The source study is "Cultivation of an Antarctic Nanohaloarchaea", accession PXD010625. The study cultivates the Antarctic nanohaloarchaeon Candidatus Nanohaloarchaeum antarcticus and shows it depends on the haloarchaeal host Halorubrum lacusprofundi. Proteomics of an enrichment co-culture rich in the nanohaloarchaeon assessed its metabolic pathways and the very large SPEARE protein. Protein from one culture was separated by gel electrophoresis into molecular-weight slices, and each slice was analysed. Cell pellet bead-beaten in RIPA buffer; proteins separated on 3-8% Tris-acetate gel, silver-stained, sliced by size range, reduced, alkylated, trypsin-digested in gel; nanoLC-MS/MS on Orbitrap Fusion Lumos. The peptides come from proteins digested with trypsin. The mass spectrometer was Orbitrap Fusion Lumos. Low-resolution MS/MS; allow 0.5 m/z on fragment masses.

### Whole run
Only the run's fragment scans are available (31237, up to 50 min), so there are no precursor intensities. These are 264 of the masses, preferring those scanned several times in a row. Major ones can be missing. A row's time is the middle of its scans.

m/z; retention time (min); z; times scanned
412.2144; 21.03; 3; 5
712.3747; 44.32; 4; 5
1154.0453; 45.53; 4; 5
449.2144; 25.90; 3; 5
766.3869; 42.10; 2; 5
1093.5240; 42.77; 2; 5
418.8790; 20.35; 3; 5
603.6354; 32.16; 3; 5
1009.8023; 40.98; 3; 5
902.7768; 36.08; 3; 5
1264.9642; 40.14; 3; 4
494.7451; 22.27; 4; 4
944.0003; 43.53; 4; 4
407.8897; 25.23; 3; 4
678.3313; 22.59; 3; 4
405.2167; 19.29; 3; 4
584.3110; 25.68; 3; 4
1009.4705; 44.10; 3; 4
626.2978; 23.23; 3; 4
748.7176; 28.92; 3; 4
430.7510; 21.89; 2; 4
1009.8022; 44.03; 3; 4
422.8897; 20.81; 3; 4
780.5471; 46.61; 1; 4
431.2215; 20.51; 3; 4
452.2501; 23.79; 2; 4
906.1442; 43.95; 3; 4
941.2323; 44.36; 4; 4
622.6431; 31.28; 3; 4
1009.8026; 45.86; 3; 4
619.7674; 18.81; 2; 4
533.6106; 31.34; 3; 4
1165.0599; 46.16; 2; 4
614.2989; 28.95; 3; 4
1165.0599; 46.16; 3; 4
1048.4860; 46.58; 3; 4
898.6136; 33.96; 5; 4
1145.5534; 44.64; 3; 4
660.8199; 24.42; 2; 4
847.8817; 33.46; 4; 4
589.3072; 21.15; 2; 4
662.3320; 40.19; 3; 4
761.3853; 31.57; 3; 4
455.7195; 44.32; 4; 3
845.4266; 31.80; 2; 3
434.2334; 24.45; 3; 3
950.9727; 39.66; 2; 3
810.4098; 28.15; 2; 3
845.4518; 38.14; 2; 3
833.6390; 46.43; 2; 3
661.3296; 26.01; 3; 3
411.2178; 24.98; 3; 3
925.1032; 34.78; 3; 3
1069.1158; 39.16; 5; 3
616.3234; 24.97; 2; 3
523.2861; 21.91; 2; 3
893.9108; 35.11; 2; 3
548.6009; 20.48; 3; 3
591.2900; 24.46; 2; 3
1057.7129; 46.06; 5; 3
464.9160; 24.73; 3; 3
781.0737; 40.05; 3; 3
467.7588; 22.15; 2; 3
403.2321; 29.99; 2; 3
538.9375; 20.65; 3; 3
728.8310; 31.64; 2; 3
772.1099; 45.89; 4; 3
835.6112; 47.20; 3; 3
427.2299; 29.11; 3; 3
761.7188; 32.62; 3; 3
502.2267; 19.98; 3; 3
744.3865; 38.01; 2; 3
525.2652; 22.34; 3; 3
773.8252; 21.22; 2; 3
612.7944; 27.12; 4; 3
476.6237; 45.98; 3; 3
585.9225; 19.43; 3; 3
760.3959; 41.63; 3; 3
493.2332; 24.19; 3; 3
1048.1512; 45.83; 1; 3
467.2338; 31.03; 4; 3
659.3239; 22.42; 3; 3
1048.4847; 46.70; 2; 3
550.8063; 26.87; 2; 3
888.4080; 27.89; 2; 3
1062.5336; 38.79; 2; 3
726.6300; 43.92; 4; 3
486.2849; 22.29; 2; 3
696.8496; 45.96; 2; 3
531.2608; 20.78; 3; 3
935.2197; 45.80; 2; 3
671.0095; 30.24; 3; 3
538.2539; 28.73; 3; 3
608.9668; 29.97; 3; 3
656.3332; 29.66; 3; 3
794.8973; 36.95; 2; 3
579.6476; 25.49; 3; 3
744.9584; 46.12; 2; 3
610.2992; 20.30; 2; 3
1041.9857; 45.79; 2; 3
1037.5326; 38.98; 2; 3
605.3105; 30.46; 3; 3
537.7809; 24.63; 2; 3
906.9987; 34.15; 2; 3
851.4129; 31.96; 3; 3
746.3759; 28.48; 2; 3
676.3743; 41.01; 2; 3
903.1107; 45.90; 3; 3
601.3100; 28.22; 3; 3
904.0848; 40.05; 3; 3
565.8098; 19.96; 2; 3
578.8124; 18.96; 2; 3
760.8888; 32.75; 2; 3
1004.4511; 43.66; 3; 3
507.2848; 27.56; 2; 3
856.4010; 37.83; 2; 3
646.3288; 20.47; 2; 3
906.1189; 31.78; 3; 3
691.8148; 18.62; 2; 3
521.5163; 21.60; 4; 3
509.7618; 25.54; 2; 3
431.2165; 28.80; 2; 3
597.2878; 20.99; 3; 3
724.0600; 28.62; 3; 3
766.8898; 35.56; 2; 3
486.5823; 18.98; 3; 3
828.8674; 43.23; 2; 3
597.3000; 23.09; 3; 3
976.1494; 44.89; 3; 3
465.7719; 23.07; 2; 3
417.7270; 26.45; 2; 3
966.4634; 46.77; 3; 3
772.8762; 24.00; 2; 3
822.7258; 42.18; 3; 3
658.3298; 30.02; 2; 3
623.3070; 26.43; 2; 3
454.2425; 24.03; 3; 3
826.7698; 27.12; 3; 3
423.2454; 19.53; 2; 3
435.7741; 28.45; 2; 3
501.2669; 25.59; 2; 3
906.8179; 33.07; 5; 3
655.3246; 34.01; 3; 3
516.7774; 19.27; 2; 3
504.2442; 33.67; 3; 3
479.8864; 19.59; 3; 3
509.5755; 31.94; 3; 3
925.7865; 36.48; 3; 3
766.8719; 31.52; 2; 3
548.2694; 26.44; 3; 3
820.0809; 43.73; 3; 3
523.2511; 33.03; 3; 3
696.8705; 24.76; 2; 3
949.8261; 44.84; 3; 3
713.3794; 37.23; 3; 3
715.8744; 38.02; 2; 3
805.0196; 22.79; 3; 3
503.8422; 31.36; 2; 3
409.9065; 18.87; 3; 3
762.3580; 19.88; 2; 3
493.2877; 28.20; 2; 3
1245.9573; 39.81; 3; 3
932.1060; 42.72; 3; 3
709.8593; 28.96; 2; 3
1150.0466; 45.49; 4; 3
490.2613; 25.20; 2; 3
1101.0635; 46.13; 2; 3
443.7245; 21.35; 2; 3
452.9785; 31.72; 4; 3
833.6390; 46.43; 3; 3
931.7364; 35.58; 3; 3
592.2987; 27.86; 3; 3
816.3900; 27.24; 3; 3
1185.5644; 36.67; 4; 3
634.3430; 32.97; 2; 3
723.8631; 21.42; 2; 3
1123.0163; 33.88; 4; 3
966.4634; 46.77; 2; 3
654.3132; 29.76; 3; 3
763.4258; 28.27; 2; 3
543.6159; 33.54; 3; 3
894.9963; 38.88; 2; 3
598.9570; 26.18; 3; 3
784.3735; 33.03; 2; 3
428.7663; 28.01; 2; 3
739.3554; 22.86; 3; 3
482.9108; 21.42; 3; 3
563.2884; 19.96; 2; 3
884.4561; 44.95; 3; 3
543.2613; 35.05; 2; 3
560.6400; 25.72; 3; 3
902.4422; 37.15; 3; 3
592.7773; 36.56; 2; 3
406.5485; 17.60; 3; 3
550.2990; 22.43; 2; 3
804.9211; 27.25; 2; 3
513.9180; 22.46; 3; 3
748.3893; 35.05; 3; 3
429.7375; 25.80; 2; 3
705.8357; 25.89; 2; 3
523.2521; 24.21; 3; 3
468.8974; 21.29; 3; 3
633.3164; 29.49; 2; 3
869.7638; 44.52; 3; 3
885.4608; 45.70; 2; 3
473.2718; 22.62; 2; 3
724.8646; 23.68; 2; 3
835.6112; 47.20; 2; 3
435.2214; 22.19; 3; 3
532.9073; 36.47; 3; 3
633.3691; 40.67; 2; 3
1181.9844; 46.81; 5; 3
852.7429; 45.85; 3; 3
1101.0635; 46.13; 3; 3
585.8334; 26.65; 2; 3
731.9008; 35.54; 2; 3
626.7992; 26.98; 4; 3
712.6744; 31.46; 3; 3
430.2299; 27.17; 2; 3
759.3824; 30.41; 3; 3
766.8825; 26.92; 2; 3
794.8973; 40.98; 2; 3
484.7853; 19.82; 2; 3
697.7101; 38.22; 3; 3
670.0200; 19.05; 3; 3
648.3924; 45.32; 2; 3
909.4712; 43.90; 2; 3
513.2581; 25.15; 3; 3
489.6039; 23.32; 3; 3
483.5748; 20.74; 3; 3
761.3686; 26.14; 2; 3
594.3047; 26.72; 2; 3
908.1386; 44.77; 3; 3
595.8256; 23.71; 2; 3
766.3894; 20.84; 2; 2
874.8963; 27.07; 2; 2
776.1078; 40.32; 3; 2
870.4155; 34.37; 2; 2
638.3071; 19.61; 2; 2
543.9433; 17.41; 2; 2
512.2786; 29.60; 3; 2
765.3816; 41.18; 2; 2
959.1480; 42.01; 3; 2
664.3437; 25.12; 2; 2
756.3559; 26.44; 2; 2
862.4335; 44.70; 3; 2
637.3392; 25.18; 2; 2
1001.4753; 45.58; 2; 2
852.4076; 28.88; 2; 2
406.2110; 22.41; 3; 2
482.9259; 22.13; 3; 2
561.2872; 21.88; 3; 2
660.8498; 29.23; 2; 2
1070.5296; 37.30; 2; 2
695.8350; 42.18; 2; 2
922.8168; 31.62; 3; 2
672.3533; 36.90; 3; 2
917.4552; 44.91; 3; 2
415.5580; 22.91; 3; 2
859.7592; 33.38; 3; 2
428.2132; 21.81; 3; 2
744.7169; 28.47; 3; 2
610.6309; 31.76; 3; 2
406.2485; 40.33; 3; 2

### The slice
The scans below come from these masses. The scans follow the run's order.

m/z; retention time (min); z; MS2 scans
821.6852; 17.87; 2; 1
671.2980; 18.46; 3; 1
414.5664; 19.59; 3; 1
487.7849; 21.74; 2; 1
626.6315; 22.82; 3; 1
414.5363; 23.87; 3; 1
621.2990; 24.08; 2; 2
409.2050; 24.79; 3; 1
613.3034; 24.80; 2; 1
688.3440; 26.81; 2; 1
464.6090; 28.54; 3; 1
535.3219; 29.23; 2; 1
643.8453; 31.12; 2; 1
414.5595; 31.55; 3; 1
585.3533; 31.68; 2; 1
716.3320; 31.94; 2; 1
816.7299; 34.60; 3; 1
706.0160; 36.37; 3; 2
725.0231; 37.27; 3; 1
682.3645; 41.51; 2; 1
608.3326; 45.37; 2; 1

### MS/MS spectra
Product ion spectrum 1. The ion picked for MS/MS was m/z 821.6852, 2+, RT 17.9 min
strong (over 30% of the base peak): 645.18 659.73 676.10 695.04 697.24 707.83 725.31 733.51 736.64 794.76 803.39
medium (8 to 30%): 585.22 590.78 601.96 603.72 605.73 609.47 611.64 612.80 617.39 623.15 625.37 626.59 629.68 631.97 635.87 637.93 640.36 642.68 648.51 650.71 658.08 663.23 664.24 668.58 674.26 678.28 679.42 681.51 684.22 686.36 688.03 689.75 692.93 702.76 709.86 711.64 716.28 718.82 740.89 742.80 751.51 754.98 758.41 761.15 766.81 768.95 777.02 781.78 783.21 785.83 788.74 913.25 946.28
Rank 1: unknown

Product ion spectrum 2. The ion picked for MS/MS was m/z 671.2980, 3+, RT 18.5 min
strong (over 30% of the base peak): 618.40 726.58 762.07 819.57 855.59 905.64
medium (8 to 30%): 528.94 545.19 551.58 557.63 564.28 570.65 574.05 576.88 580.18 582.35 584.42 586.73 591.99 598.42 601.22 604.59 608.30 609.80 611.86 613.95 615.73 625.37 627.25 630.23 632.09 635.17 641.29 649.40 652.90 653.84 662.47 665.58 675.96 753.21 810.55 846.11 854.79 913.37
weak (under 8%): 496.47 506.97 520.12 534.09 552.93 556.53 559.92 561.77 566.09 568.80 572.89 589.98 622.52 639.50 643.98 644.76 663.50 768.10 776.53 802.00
Rank 1: SDTADATDGGESTKSERER (prob. 0.99)
Identified fragments:
589.98 → y_10^2
618.40 → y_11^2
662.47 → b_7
663.50 → b_7 13C
665.58 → precursor-H2O^3
675.96 → y_12^2
726.58 → y_13^2
762.07 → y_14^2
819.57 → y_15^2
905.64 → y_7

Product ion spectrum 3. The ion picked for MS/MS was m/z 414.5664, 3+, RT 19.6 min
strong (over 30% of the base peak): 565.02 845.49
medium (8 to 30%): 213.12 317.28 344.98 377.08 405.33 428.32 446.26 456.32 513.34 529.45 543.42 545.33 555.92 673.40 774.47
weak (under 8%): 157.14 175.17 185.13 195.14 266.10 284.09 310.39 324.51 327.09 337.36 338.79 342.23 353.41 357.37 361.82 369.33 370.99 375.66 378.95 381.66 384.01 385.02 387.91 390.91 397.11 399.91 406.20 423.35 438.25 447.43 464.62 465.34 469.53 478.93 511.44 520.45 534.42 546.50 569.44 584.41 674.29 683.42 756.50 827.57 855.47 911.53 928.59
Rank 1: none found

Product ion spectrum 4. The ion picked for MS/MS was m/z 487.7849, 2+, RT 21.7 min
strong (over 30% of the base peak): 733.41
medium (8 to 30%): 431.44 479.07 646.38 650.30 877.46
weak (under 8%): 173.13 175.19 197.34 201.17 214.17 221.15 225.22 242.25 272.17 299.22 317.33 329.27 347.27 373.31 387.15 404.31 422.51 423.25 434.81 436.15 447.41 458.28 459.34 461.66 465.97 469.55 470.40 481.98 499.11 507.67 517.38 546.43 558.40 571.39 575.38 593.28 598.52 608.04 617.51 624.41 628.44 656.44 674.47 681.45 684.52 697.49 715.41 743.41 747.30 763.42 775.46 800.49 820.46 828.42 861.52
Rank 1: LKSELSAAR (prob. 0.99)
Identified fragments:
242.25 → b_2
329.27 → b_3
404.31 → y_4
431.44 → y_8^2
479.07 → precursor-H2O^2
517.38 → y_5
646.38 → y_6
715.41 → y_7-H2O
733.41 → y_7
861.52 → y_8

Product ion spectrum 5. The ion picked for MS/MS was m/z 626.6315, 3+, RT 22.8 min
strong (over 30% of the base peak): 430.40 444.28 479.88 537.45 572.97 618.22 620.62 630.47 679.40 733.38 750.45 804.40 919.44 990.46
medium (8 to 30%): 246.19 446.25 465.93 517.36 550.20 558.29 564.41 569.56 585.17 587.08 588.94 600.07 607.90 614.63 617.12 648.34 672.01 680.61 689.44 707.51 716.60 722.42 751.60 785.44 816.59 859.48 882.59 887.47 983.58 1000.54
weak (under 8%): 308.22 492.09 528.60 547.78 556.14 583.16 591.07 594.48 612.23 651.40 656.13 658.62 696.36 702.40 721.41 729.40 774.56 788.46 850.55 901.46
Rank 1: no peptide assigned

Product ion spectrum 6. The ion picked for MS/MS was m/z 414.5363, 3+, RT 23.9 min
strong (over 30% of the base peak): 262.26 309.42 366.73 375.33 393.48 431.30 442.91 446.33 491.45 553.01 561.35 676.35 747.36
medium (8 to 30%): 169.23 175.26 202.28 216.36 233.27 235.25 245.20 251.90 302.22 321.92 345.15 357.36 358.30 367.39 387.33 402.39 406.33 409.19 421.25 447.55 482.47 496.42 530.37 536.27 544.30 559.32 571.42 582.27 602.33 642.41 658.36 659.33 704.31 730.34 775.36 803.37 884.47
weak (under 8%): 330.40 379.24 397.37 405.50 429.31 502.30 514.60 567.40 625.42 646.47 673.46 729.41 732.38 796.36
Rank 1: M(ox)LPHADDAISR (prob. 0.99)
Identified fragments:
175.26 → y_1
233.27 → a_2
245.20 → y_2-NH3
262.26 → y_2
358.30 → b_3 or y_3-NH3
375.33 → y_3
429.31 → y_4-NH3
442.91 → y_8^2
446.33 → y_4
491.45 → y_9^2
544.30 → y_5-NH3
561.35 → y_5
658.36 → y_6-H2O
659.33 → y_6-NH3
676.35 → y_6
729.41 → y_7-H2O
730.34 → y_7-NH3
747.36 → y_7
796.36 → b_7
884.47 → y_8

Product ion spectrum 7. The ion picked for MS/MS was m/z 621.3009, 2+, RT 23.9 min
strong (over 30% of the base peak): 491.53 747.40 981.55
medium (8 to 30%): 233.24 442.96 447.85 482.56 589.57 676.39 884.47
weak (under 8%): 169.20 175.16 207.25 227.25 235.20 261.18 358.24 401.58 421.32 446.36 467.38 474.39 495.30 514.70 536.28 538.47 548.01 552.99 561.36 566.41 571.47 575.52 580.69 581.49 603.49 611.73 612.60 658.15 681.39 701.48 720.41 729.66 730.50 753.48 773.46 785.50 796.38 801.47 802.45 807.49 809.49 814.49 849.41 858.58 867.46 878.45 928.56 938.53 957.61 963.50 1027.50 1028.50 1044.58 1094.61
The same neutral mass as scan 6, in a different charge state and at about the same time. The peaks in common include that scan's b_7, y_4, y_5, y_6, y_7, y_8, y_8^2 and y_9^2.
Rank 1: M(ox)LPHADDAISR (prob. 0.99)
Identified fragments:
233.24 → a_2
261.18 → b_2
442.96 → y_8^2
446.36 → y_4
482.56 → y_9-H2O^2
491.53 → y_9^2
495.30 → b_4
548.01 → y_10^2
561.36 → y_5
676.39 → y_6
681.39 → b_6
747.40 → y_7
796.38 → b_7
884.47 → y_8
981.55 → y_9
1094.61 → y_10

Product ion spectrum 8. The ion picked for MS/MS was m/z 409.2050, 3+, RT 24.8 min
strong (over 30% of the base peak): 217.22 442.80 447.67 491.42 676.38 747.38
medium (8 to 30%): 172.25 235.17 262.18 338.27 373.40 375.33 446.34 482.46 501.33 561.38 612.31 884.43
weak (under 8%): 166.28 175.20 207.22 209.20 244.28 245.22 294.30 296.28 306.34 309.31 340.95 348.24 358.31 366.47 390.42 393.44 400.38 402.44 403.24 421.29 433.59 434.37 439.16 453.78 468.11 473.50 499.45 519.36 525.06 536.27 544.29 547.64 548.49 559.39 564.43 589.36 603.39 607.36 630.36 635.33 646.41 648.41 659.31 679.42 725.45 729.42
Relative to scan 6, this peptide measures about 15.99 Da lighter. Recurring here: scan 6's y_3, y_4, y_5, y_6, y_7, y_8, y_8^2 and y_9^2.
Rank 1: MLPHADDAISR (prob. 0.99)
Identified fragments:
175.20 → y_1
217.22 → a_2
262.18 → y_2
358.31 → y_3-NH3
375.33 → y_3
442.80 → y_8^2
446.34 → y_4
482.46 → y_9-H2O^2
491.42 → y_9^2
561.38 → y_5
676.38 → y_6
747.38 → y_7
884.43 → y_8

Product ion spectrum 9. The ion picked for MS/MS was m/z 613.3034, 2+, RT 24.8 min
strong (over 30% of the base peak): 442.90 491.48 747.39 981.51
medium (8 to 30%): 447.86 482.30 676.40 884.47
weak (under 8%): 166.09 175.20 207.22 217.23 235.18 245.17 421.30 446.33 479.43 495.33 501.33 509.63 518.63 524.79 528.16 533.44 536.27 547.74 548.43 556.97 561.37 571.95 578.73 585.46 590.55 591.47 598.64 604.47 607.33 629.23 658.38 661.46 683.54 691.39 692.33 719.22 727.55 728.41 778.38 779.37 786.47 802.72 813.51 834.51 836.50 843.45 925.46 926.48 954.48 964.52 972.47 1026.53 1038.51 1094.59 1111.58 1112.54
Same neutral mass as scan 8, in a different charge state and at about the same time. Recurring here: scan 8's y_1, y_4, y_5, y_6, y_7, y_8, y_8^2 and y_9^2.
Rank 1: MLPHADDAISR (prob. 0.99)
Identified fragments:
175.20 → y_1
217.23 → a_2
442.90 → y_8^2
446.33 → y_4
482.30 → y_9-H2O^2
491.48 → y_9^2
547.74 → y_10^2
561.37 → y_5
604.47 → precursor-H2O^2
658.38 → y_6-H2O
676.40 → y_6
747.39 → y_7
884.47 → y_8
981.51 → y_9
1094.59 → y_10

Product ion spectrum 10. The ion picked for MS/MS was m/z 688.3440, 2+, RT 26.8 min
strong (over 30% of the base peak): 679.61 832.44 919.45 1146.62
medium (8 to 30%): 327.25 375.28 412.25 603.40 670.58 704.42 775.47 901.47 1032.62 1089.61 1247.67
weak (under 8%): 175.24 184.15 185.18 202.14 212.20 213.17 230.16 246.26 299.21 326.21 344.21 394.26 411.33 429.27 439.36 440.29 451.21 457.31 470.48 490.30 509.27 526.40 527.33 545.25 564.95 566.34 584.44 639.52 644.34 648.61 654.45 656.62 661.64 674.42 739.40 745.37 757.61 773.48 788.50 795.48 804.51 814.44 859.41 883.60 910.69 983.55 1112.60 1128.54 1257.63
Rank 1: QTGGLSGATLDEAR (prob. 0.99)
Identified fragments:
175.24 → y_1
202.14 → a_2
212.20 → b_2-H2O
230.16 → b_2
246.26 → y_2
326.21 → b_4-H2O
327.25 → b_4-NH3
344.21 → b_4
375.28 → y_3
429.27 → a_5
439.36 → b_5-H2O
440.29 → b_5-NH3
457.31 → b_5
490.30 → y_4
526.40 → b_6-H2O
527.33 → b_6-NH3
584.44 → b_7-NH3
603.40 → y_5
654.45 → b_8-H2O
679.61 → precursor-H2O^2
704.42 → y_6
773.48 → b_9
775.47 → y_7
814.44 → y_8-H2O
832.44 → y_8
901.47 → y_9-H2O
919.45 → y_9
983.55 → b_11-H2O
1032.62 → y_10
1089.61 → y_11
1112.60 → b_12-H2O
1128.54 → y_12-H2O
1146.62 → y_12
1247.67 → y_13

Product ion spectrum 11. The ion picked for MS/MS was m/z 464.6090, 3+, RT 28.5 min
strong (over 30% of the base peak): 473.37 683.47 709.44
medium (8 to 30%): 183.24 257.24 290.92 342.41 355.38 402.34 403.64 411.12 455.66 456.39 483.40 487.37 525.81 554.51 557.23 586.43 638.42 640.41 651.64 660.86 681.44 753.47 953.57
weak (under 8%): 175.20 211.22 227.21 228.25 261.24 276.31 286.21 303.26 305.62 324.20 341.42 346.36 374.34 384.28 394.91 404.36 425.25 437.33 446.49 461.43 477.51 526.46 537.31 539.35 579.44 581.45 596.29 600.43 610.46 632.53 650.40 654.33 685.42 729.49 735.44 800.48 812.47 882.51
Rank 1: AGVRVPEPIAVQR (prob. 0.99)
Identified fragments:
175.20 → y_1
286.21 → y_2-NH3
290.92 → b_6^2
303.26 → y_2
342.41 → y_6^2
355.38 → b_7^2
402.34 → y_3
403.64 → b_8^2
455.66 → y_8^2
456.39 → y_4-NH3
473.37 → y_4
483.40 → b_5
586.43 → y_5
632.53 → y_11^2
660.86 → y_12^2
683.47 → y_6
709.44 → b_7
812.47 → y_7

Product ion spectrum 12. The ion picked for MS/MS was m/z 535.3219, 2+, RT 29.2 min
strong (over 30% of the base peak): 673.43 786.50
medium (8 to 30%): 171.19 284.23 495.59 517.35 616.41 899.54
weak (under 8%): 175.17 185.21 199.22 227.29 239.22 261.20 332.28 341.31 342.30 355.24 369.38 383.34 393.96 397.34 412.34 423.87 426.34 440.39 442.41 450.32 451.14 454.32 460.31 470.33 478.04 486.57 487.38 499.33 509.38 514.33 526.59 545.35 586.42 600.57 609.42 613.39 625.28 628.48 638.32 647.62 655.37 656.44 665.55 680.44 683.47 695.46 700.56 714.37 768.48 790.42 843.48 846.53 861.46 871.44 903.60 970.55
Rank 1: VALIGVGQAGGK (prob. 0.70); else AVLLGVGQAGGK (prob. 0.30)
The fragments do not clearly separate these candidates.
Identified fragments (best match):
171.19 → b_2
261.20 → y_3
284.23 → b_3
332.28 → y_4
369.38 → a_4
393.96 → y_9^2
397.34 → b_4
450.32 → y_10^2
454.32 → b_5
499.33 → y_6-H2O
517.35 → y_6
616.41 → y_7
656.44 → y_8-NH3
673.43 → y_8
768.48 → y_9-H2O
786.50 → y_9
899.54 → y_10
970.55 → y_11

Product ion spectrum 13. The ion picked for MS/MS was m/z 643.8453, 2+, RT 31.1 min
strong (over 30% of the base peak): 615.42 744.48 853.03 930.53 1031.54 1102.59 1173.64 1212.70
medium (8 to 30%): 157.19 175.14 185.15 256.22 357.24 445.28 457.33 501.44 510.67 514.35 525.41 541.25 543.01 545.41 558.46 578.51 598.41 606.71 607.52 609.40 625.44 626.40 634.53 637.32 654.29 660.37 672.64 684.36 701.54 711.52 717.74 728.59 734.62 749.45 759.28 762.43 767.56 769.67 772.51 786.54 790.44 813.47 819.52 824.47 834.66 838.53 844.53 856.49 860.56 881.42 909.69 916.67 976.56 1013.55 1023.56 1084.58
Rank 1: IAATWEGIQAAR (prob. 0.99)
Identified fragments:
157.19 → a_2 or y_1-H2O
175.14 → y_1
185.15 → b_2
256.22 → b_3
357.24 → b_4
445.28 → y_4
525.41 → b_5-H2O
558.46 → y_5
598.41 → y_6-NH3
615.42 → y_6
654.29 → b_6-H2O
744.48 → y_7
824.47 → b_8-H2O
930.53 → y_8
1013.55 → y_9-H2O or a_10
1023.56 → b_10-H2O
1031.54 → y_9
1084.58 → y_10-H2O or a_11
1102.59 → y_10
1173.64 → y_11

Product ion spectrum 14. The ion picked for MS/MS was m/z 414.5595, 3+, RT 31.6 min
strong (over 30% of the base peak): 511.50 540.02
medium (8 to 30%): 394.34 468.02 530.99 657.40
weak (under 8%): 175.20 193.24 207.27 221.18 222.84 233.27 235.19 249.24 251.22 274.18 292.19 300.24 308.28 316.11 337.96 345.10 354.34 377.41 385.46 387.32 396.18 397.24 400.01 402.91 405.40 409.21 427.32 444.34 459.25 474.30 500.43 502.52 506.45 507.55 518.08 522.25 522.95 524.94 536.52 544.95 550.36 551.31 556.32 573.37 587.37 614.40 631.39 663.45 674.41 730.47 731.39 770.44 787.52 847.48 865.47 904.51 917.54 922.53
Rank 1: YGSFLTELRR (prob. 0.99)
Identified fragments:
175.20 → y_1
221.18 → b_2
222.84 → y_3^2
337.96 → y_5^2
394.34 → y_6^2
444.34 → y_3
468.02 → y_7^2
511.50 → y_8^2
530.99 → y_9-H2O^2
540.02 → y_9^2
550.36 → b_5-H2O
551.31 → b_5-H2O 13C
556.32 → y_4-NH3
657.40 → y_5-NH3
674.41 → y_5
787.52 → y_6

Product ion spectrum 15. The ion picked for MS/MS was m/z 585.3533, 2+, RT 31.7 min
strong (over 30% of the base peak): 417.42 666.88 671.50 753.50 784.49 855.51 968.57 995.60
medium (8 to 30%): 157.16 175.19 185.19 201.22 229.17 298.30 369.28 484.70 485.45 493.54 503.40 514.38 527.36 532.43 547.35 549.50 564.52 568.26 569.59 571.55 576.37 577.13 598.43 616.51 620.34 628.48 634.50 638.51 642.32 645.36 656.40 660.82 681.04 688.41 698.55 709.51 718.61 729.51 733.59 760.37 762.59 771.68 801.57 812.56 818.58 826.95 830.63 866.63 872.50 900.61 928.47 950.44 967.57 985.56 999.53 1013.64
Rank 1: ALLAIRDLER (prob. 0.99)
Identified fragments:
157.16 → a_2 or y_1-H2O
175.19 → y_1
185.19 → b_2
298.30 → b_3
369.28 → b_4
417.42 → y_3
493.54 → y_8^2
532.43 → y_4
576.37 → precursor-H2O^2
638.51 → b_6
688.41 → y_5
753.50 → b_7
784.49 → y_6-NH3
801.57 → y_6
855.51 → y_7-NH3
866.63 → b_8
872.50 → y_7
968.57 → y_8-NH3
985.56 → y_8
995.60 → b_9

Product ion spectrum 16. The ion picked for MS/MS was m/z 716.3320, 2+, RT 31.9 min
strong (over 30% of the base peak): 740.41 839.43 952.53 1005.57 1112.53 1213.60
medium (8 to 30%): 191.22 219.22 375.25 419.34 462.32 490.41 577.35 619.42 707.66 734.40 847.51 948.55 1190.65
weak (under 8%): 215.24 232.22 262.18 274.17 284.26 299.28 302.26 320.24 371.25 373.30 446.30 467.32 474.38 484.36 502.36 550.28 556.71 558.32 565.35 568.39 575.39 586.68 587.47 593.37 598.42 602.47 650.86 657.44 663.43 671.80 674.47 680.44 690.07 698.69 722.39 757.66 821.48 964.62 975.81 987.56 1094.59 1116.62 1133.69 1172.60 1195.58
Rank 1: AFTC(cam)LVYDTEGR (prob. 0.99)
Identified fragments:
191.22 → a_2
215.24 → y_2-NH3
219.22 → b_2
232.22 → y_2
302.26 → b_3-H2O
320.24 → b_3
462.32 → y_4
565.35 → a_5
575.39 → b_5-H2O
577.35 → y_5
593.37 → b_5
674.47 → b_6-H2O
707.66 → precursor-H2O^2
722.39 → y_6-H2O
740.41 → y_6
821.48 → y_7-H2O
839.43 → y_7
952.53 → y_8
1094.59 → y_9-H2O
1112.53 → y_9
1172.60 → a_10
1195.58 → y_10-H2O
1213.60 → y_10

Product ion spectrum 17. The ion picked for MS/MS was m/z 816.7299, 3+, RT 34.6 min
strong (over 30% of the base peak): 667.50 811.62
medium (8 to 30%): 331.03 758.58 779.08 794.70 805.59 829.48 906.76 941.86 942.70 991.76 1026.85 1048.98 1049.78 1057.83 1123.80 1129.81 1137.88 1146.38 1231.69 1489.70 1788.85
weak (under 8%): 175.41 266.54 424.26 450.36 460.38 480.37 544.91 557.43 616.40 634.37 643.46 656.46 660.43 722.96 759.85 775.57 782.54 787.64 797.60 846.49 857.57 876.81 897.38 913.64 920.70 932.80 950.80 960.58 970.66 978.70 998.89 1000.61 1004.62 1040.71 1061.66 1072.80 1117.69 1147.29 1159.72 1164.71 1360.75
Rank 1: NGYDVAVREINEELADEARER (prob. 0.99)
Identified fragments:
331.03 → y_5^2
450.36 → b_4
460.38 → y_3
480.37 → y_8^2
544.91 → y_9^2
616.40 → b_11^2
643.46 → y_5-NH3
660.43 → y_5
667.50 → y_17^3
722.96 → y_12^2
759.85 → y_19^3
775.57 → y_6
779.08 → y_20^3 or y_13-NH3^2
787.64 → y_13^2
829.48 → y_7-NH3
846.49 → y_7
941.86 → y_16-H2O^2 or y_16-NH3^2
1004.62 → b_9
1048.98 → y_18-H2O^2 or y_18-NH3^2
1057.83 → y_18^2
1117.69 → b_10
1137.88 → b_20^2
1231.69 → b_11
1360.75 → b_12
1489.70 → b_13
1788.85 → b_16

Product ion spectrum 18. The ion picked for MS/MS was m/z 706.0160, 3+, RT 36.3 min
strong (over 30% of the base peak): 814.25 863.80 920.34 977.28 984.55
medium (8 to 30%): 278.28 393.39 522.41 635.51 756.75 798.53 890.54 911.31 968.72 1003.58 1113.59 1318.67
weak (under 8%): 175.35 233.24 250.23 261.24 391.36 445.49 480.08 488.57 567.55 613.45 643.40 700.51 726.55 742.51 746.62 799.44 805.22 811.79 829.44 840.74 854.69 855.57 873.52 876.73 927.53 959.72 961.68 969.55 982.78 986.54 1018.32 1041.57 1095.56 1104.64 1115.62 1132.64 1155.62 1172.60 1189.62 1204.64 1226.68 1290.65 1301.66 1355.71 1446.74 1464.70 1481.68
Rank 1: YNLVDREIEGEYLEFAR (prob. 0.99)
Identified fragments:
250.23 → a_2
261.24 → b_2-NH3
278.28 → b_2
391.36 → b_3
393.39 → y_3
522.41 → y_4
635.51 → y_5
756.75 → y_12^2
798.53 → y_6
799.44 → y_6 13C
814.25 → y_13^2
863.80 → y_14^2
873.52 → b_7-NH3
890.54 → b_7
911.31 → y_15-H2O^2
920.34 → y_15^2
927.53 → y_7
977.28 → y_16^2
984.55 → y_8
986.54 → b_8-NH3
1003.58 → b_8
1095.56 → y_9-H2O
1113.59 → y_9
1115.62 → b_9-NH3
1132.64 → b_9
1172.60 → b_10-NH3
1189.62 → b_10
1226.68 → y_10
1301.66 → b_11-NH3
1318.67 → b_11
1355.71 → y_11
1464.70 → b_12-NH3
1481.68 → b_12

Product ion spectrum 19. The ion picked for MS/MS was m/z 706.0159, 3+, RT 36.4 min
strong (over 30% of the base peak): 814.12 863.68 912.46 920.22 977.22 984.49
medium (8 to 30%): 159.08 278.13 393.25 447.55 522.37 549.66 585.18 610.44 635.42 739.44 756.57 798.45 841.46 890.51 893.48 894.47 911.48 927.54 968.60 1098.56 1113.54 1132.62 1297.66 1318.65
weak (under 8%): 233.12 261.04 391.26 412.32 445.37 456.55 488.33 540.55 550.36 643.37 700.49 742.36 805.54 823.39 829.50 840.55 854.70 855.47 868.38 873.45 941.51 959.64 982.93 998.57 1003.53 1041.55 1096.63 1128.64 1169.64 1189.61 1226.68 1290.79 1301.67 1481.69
Same precursor as scan 18 and at about the same time. Shared peaks include scan 18's y_8, y_9, y_10, y_12^2, y_13^2, y_14^2, y_15^2 and y_16^2.
Rank 1: YNLVDREIEGEYLEFAR (prob. 0.99)
Identified fragments:
261.04 → b_2-NH3
278.13 → b_2
391.26 → b_3
393.25 → y_3
522.37 → y_4
635.42 → y_5
756.57 → y_12^2
798.45 → y_6
814.12 → y_13^2
863.68 → y_14^2
873.45 → b_7-NH3
890.51 → b_7
920.22 → y_15^2
927.54 → y_7
977.22 → y_16^2
984.49 → y_8
1003.53 → b_8
1113.54 → y_9
1132.62 → b_9
1189.61 → b_10
1226.68 → y_10
1301.67 → b_11-NH3
1318.65 → b_11
1481.69 → b_12

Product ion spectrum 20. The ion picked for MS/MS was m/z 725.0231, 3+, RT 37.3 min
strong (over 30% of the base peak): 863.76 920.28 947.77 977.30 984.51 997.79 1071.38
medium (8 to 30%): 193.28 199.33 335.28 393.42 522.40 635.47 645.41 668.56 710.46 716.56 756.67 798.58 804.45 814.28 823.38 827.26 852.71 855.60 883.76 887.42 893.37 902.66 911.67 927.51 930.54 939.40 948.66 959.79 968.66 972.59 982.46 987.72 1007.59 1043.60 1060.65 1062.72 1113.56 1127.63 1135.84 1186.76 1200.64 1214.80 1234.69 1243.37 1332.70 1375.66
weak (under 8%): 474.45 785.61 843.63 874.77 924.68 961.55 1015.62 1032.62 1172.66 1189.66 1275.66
Compared with scan 18, this peptide measures about 57.02 Da heavier. The peaks in common include that scan's y_7, y_8, y_9, y_12^2, y_13^2, y_14^2, y_15^2 and y_16^2. Moved by the same mass: scan 18's b_2 to 335.28, b_7 to 947.77, b_8 to 1060.65, b_9 to 1189.66, b_11 to 1375.66.
Rank 1: (cam)-YNLVDREIEGEYLEFAR (prob. 0.85)
Identified fragments:
193.28 → a_1
335.28 → b_2
393.42 → y_3
474.45 → b_7^2
522.40 → y_4
635.47 → y_5
645.41 → b_5-NH3
756.67 → y_12^2
798.58 → y_6
814.28 → y_13^2
863.76 → y_14^2
920.28 → y_15^2
927.51 → y_7
930.54 → b_7-NH3
947.77 → b_7
948.66 → b_7 13C
977.30 → y_16^2
984.51 → y_8
1032.62 → a_8
1060.65 → b_8
1113.56 → y_9
1172.66 → b_9-NH3
1189.66 → b_9
1375.66 → b_11

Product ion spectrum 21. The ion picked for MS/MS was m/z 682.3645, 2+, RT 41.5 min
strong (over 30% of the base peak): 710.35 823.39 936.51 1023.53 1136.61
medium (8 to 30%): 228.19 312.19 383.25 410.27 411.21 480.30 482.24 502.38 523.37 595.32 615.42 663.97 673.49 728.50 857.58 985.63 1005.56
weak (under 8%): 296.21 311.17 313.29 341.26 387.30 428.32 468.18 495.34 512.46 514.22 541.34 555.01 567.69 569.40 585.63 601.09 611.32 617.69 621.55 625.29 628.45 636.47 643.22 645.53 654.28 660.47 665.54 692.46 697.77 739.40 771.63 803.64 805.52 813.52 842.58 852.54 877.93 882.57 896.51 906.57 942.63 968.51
Rank 1: AGVLSLLDDFGTR (prob. 0.99)
Identified fragments:
228.19 → b_3
341.26 → b_4
410.27 → b_5-H2O
428.32 → b_5
480.30 → y_4
512.46 → y_9^2
523.37 → b_6-H2O
541.34 → b_6
595.32 → y_5
636.47 → b_7-H2O
673.49 → precursor-H2O^2
710.35 → y_6
823.39 → y_7
936.51 → y_8
1005.56 → y_9-H2O
1023.53 → y_9
1136.61 → y_10

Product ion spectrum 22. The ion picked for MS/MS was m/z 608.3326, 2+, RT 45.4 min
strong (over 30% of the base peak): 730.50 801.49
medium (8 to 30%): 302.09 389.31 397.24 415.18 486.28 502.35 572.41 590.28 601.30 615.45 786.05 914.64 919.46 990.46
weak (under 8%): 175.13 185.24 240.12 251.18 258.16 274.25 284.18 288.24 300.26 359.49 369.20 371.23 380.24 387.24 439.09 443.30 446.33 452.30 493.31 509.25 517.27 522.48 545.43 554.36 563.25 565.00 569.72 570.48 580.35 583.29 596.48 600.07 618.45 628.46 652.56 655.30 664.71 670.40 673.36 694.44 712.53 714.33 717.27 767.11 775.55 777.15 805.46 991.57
Rank 1: EGLDSVILDVR (prob. 0.95)
Identified fragments:
175.13 → y_1
274.25 → y_2
300.26 → b_3
371.23 → y_3-H2O
387.24 → a_4
389.31 → y_3
397.24 → b_4-H2O
415.18 → b_4
502.35 → y_4
583.29 → b_6-H2O
601.30 → b_6
615.45 → y_5
714.33 → b_7
801.49 → y_7

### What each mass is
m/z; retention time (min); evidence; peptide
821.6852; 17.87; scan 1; unlabelled
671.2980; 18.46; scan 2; SDTADATDGGESTKSERER
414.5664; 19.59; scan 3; unlabelled
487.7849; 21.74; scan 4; LKSELSAAR
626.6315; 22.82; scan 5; unlabelled
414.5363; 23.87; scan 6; M(ox)LPHADDAISR
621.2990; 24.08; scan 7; M(ox)LPHADDAISR
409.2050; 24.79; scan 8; MLPHADDAISR
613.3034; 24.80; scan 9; MLPHADDAISR
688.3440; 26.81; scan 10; QTGGLSGATLDEAR
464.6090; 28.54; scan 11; AGVRVPEPIAVQR
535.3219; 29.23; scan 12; VALIGVGQAGGK (uncertain)
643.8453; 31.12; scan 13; IAATWEGIQAAR
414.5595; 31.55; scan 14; YGSFLTELRR
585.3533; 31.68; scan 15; ALLAIRDLER
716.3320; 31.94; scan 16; AFTC(cam)LVYDTEGR
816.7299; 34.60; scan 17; NGYDVAVREINEELADEARER
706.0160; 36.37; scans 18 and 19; YNLVDREIEGEYLEFAR
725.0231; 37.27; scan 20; (cam)-YNLVDREIEGEYLEFAR
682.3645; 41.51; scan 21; AGVLSLLDDFGTR
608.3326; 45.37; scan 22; EGLDSVILDVR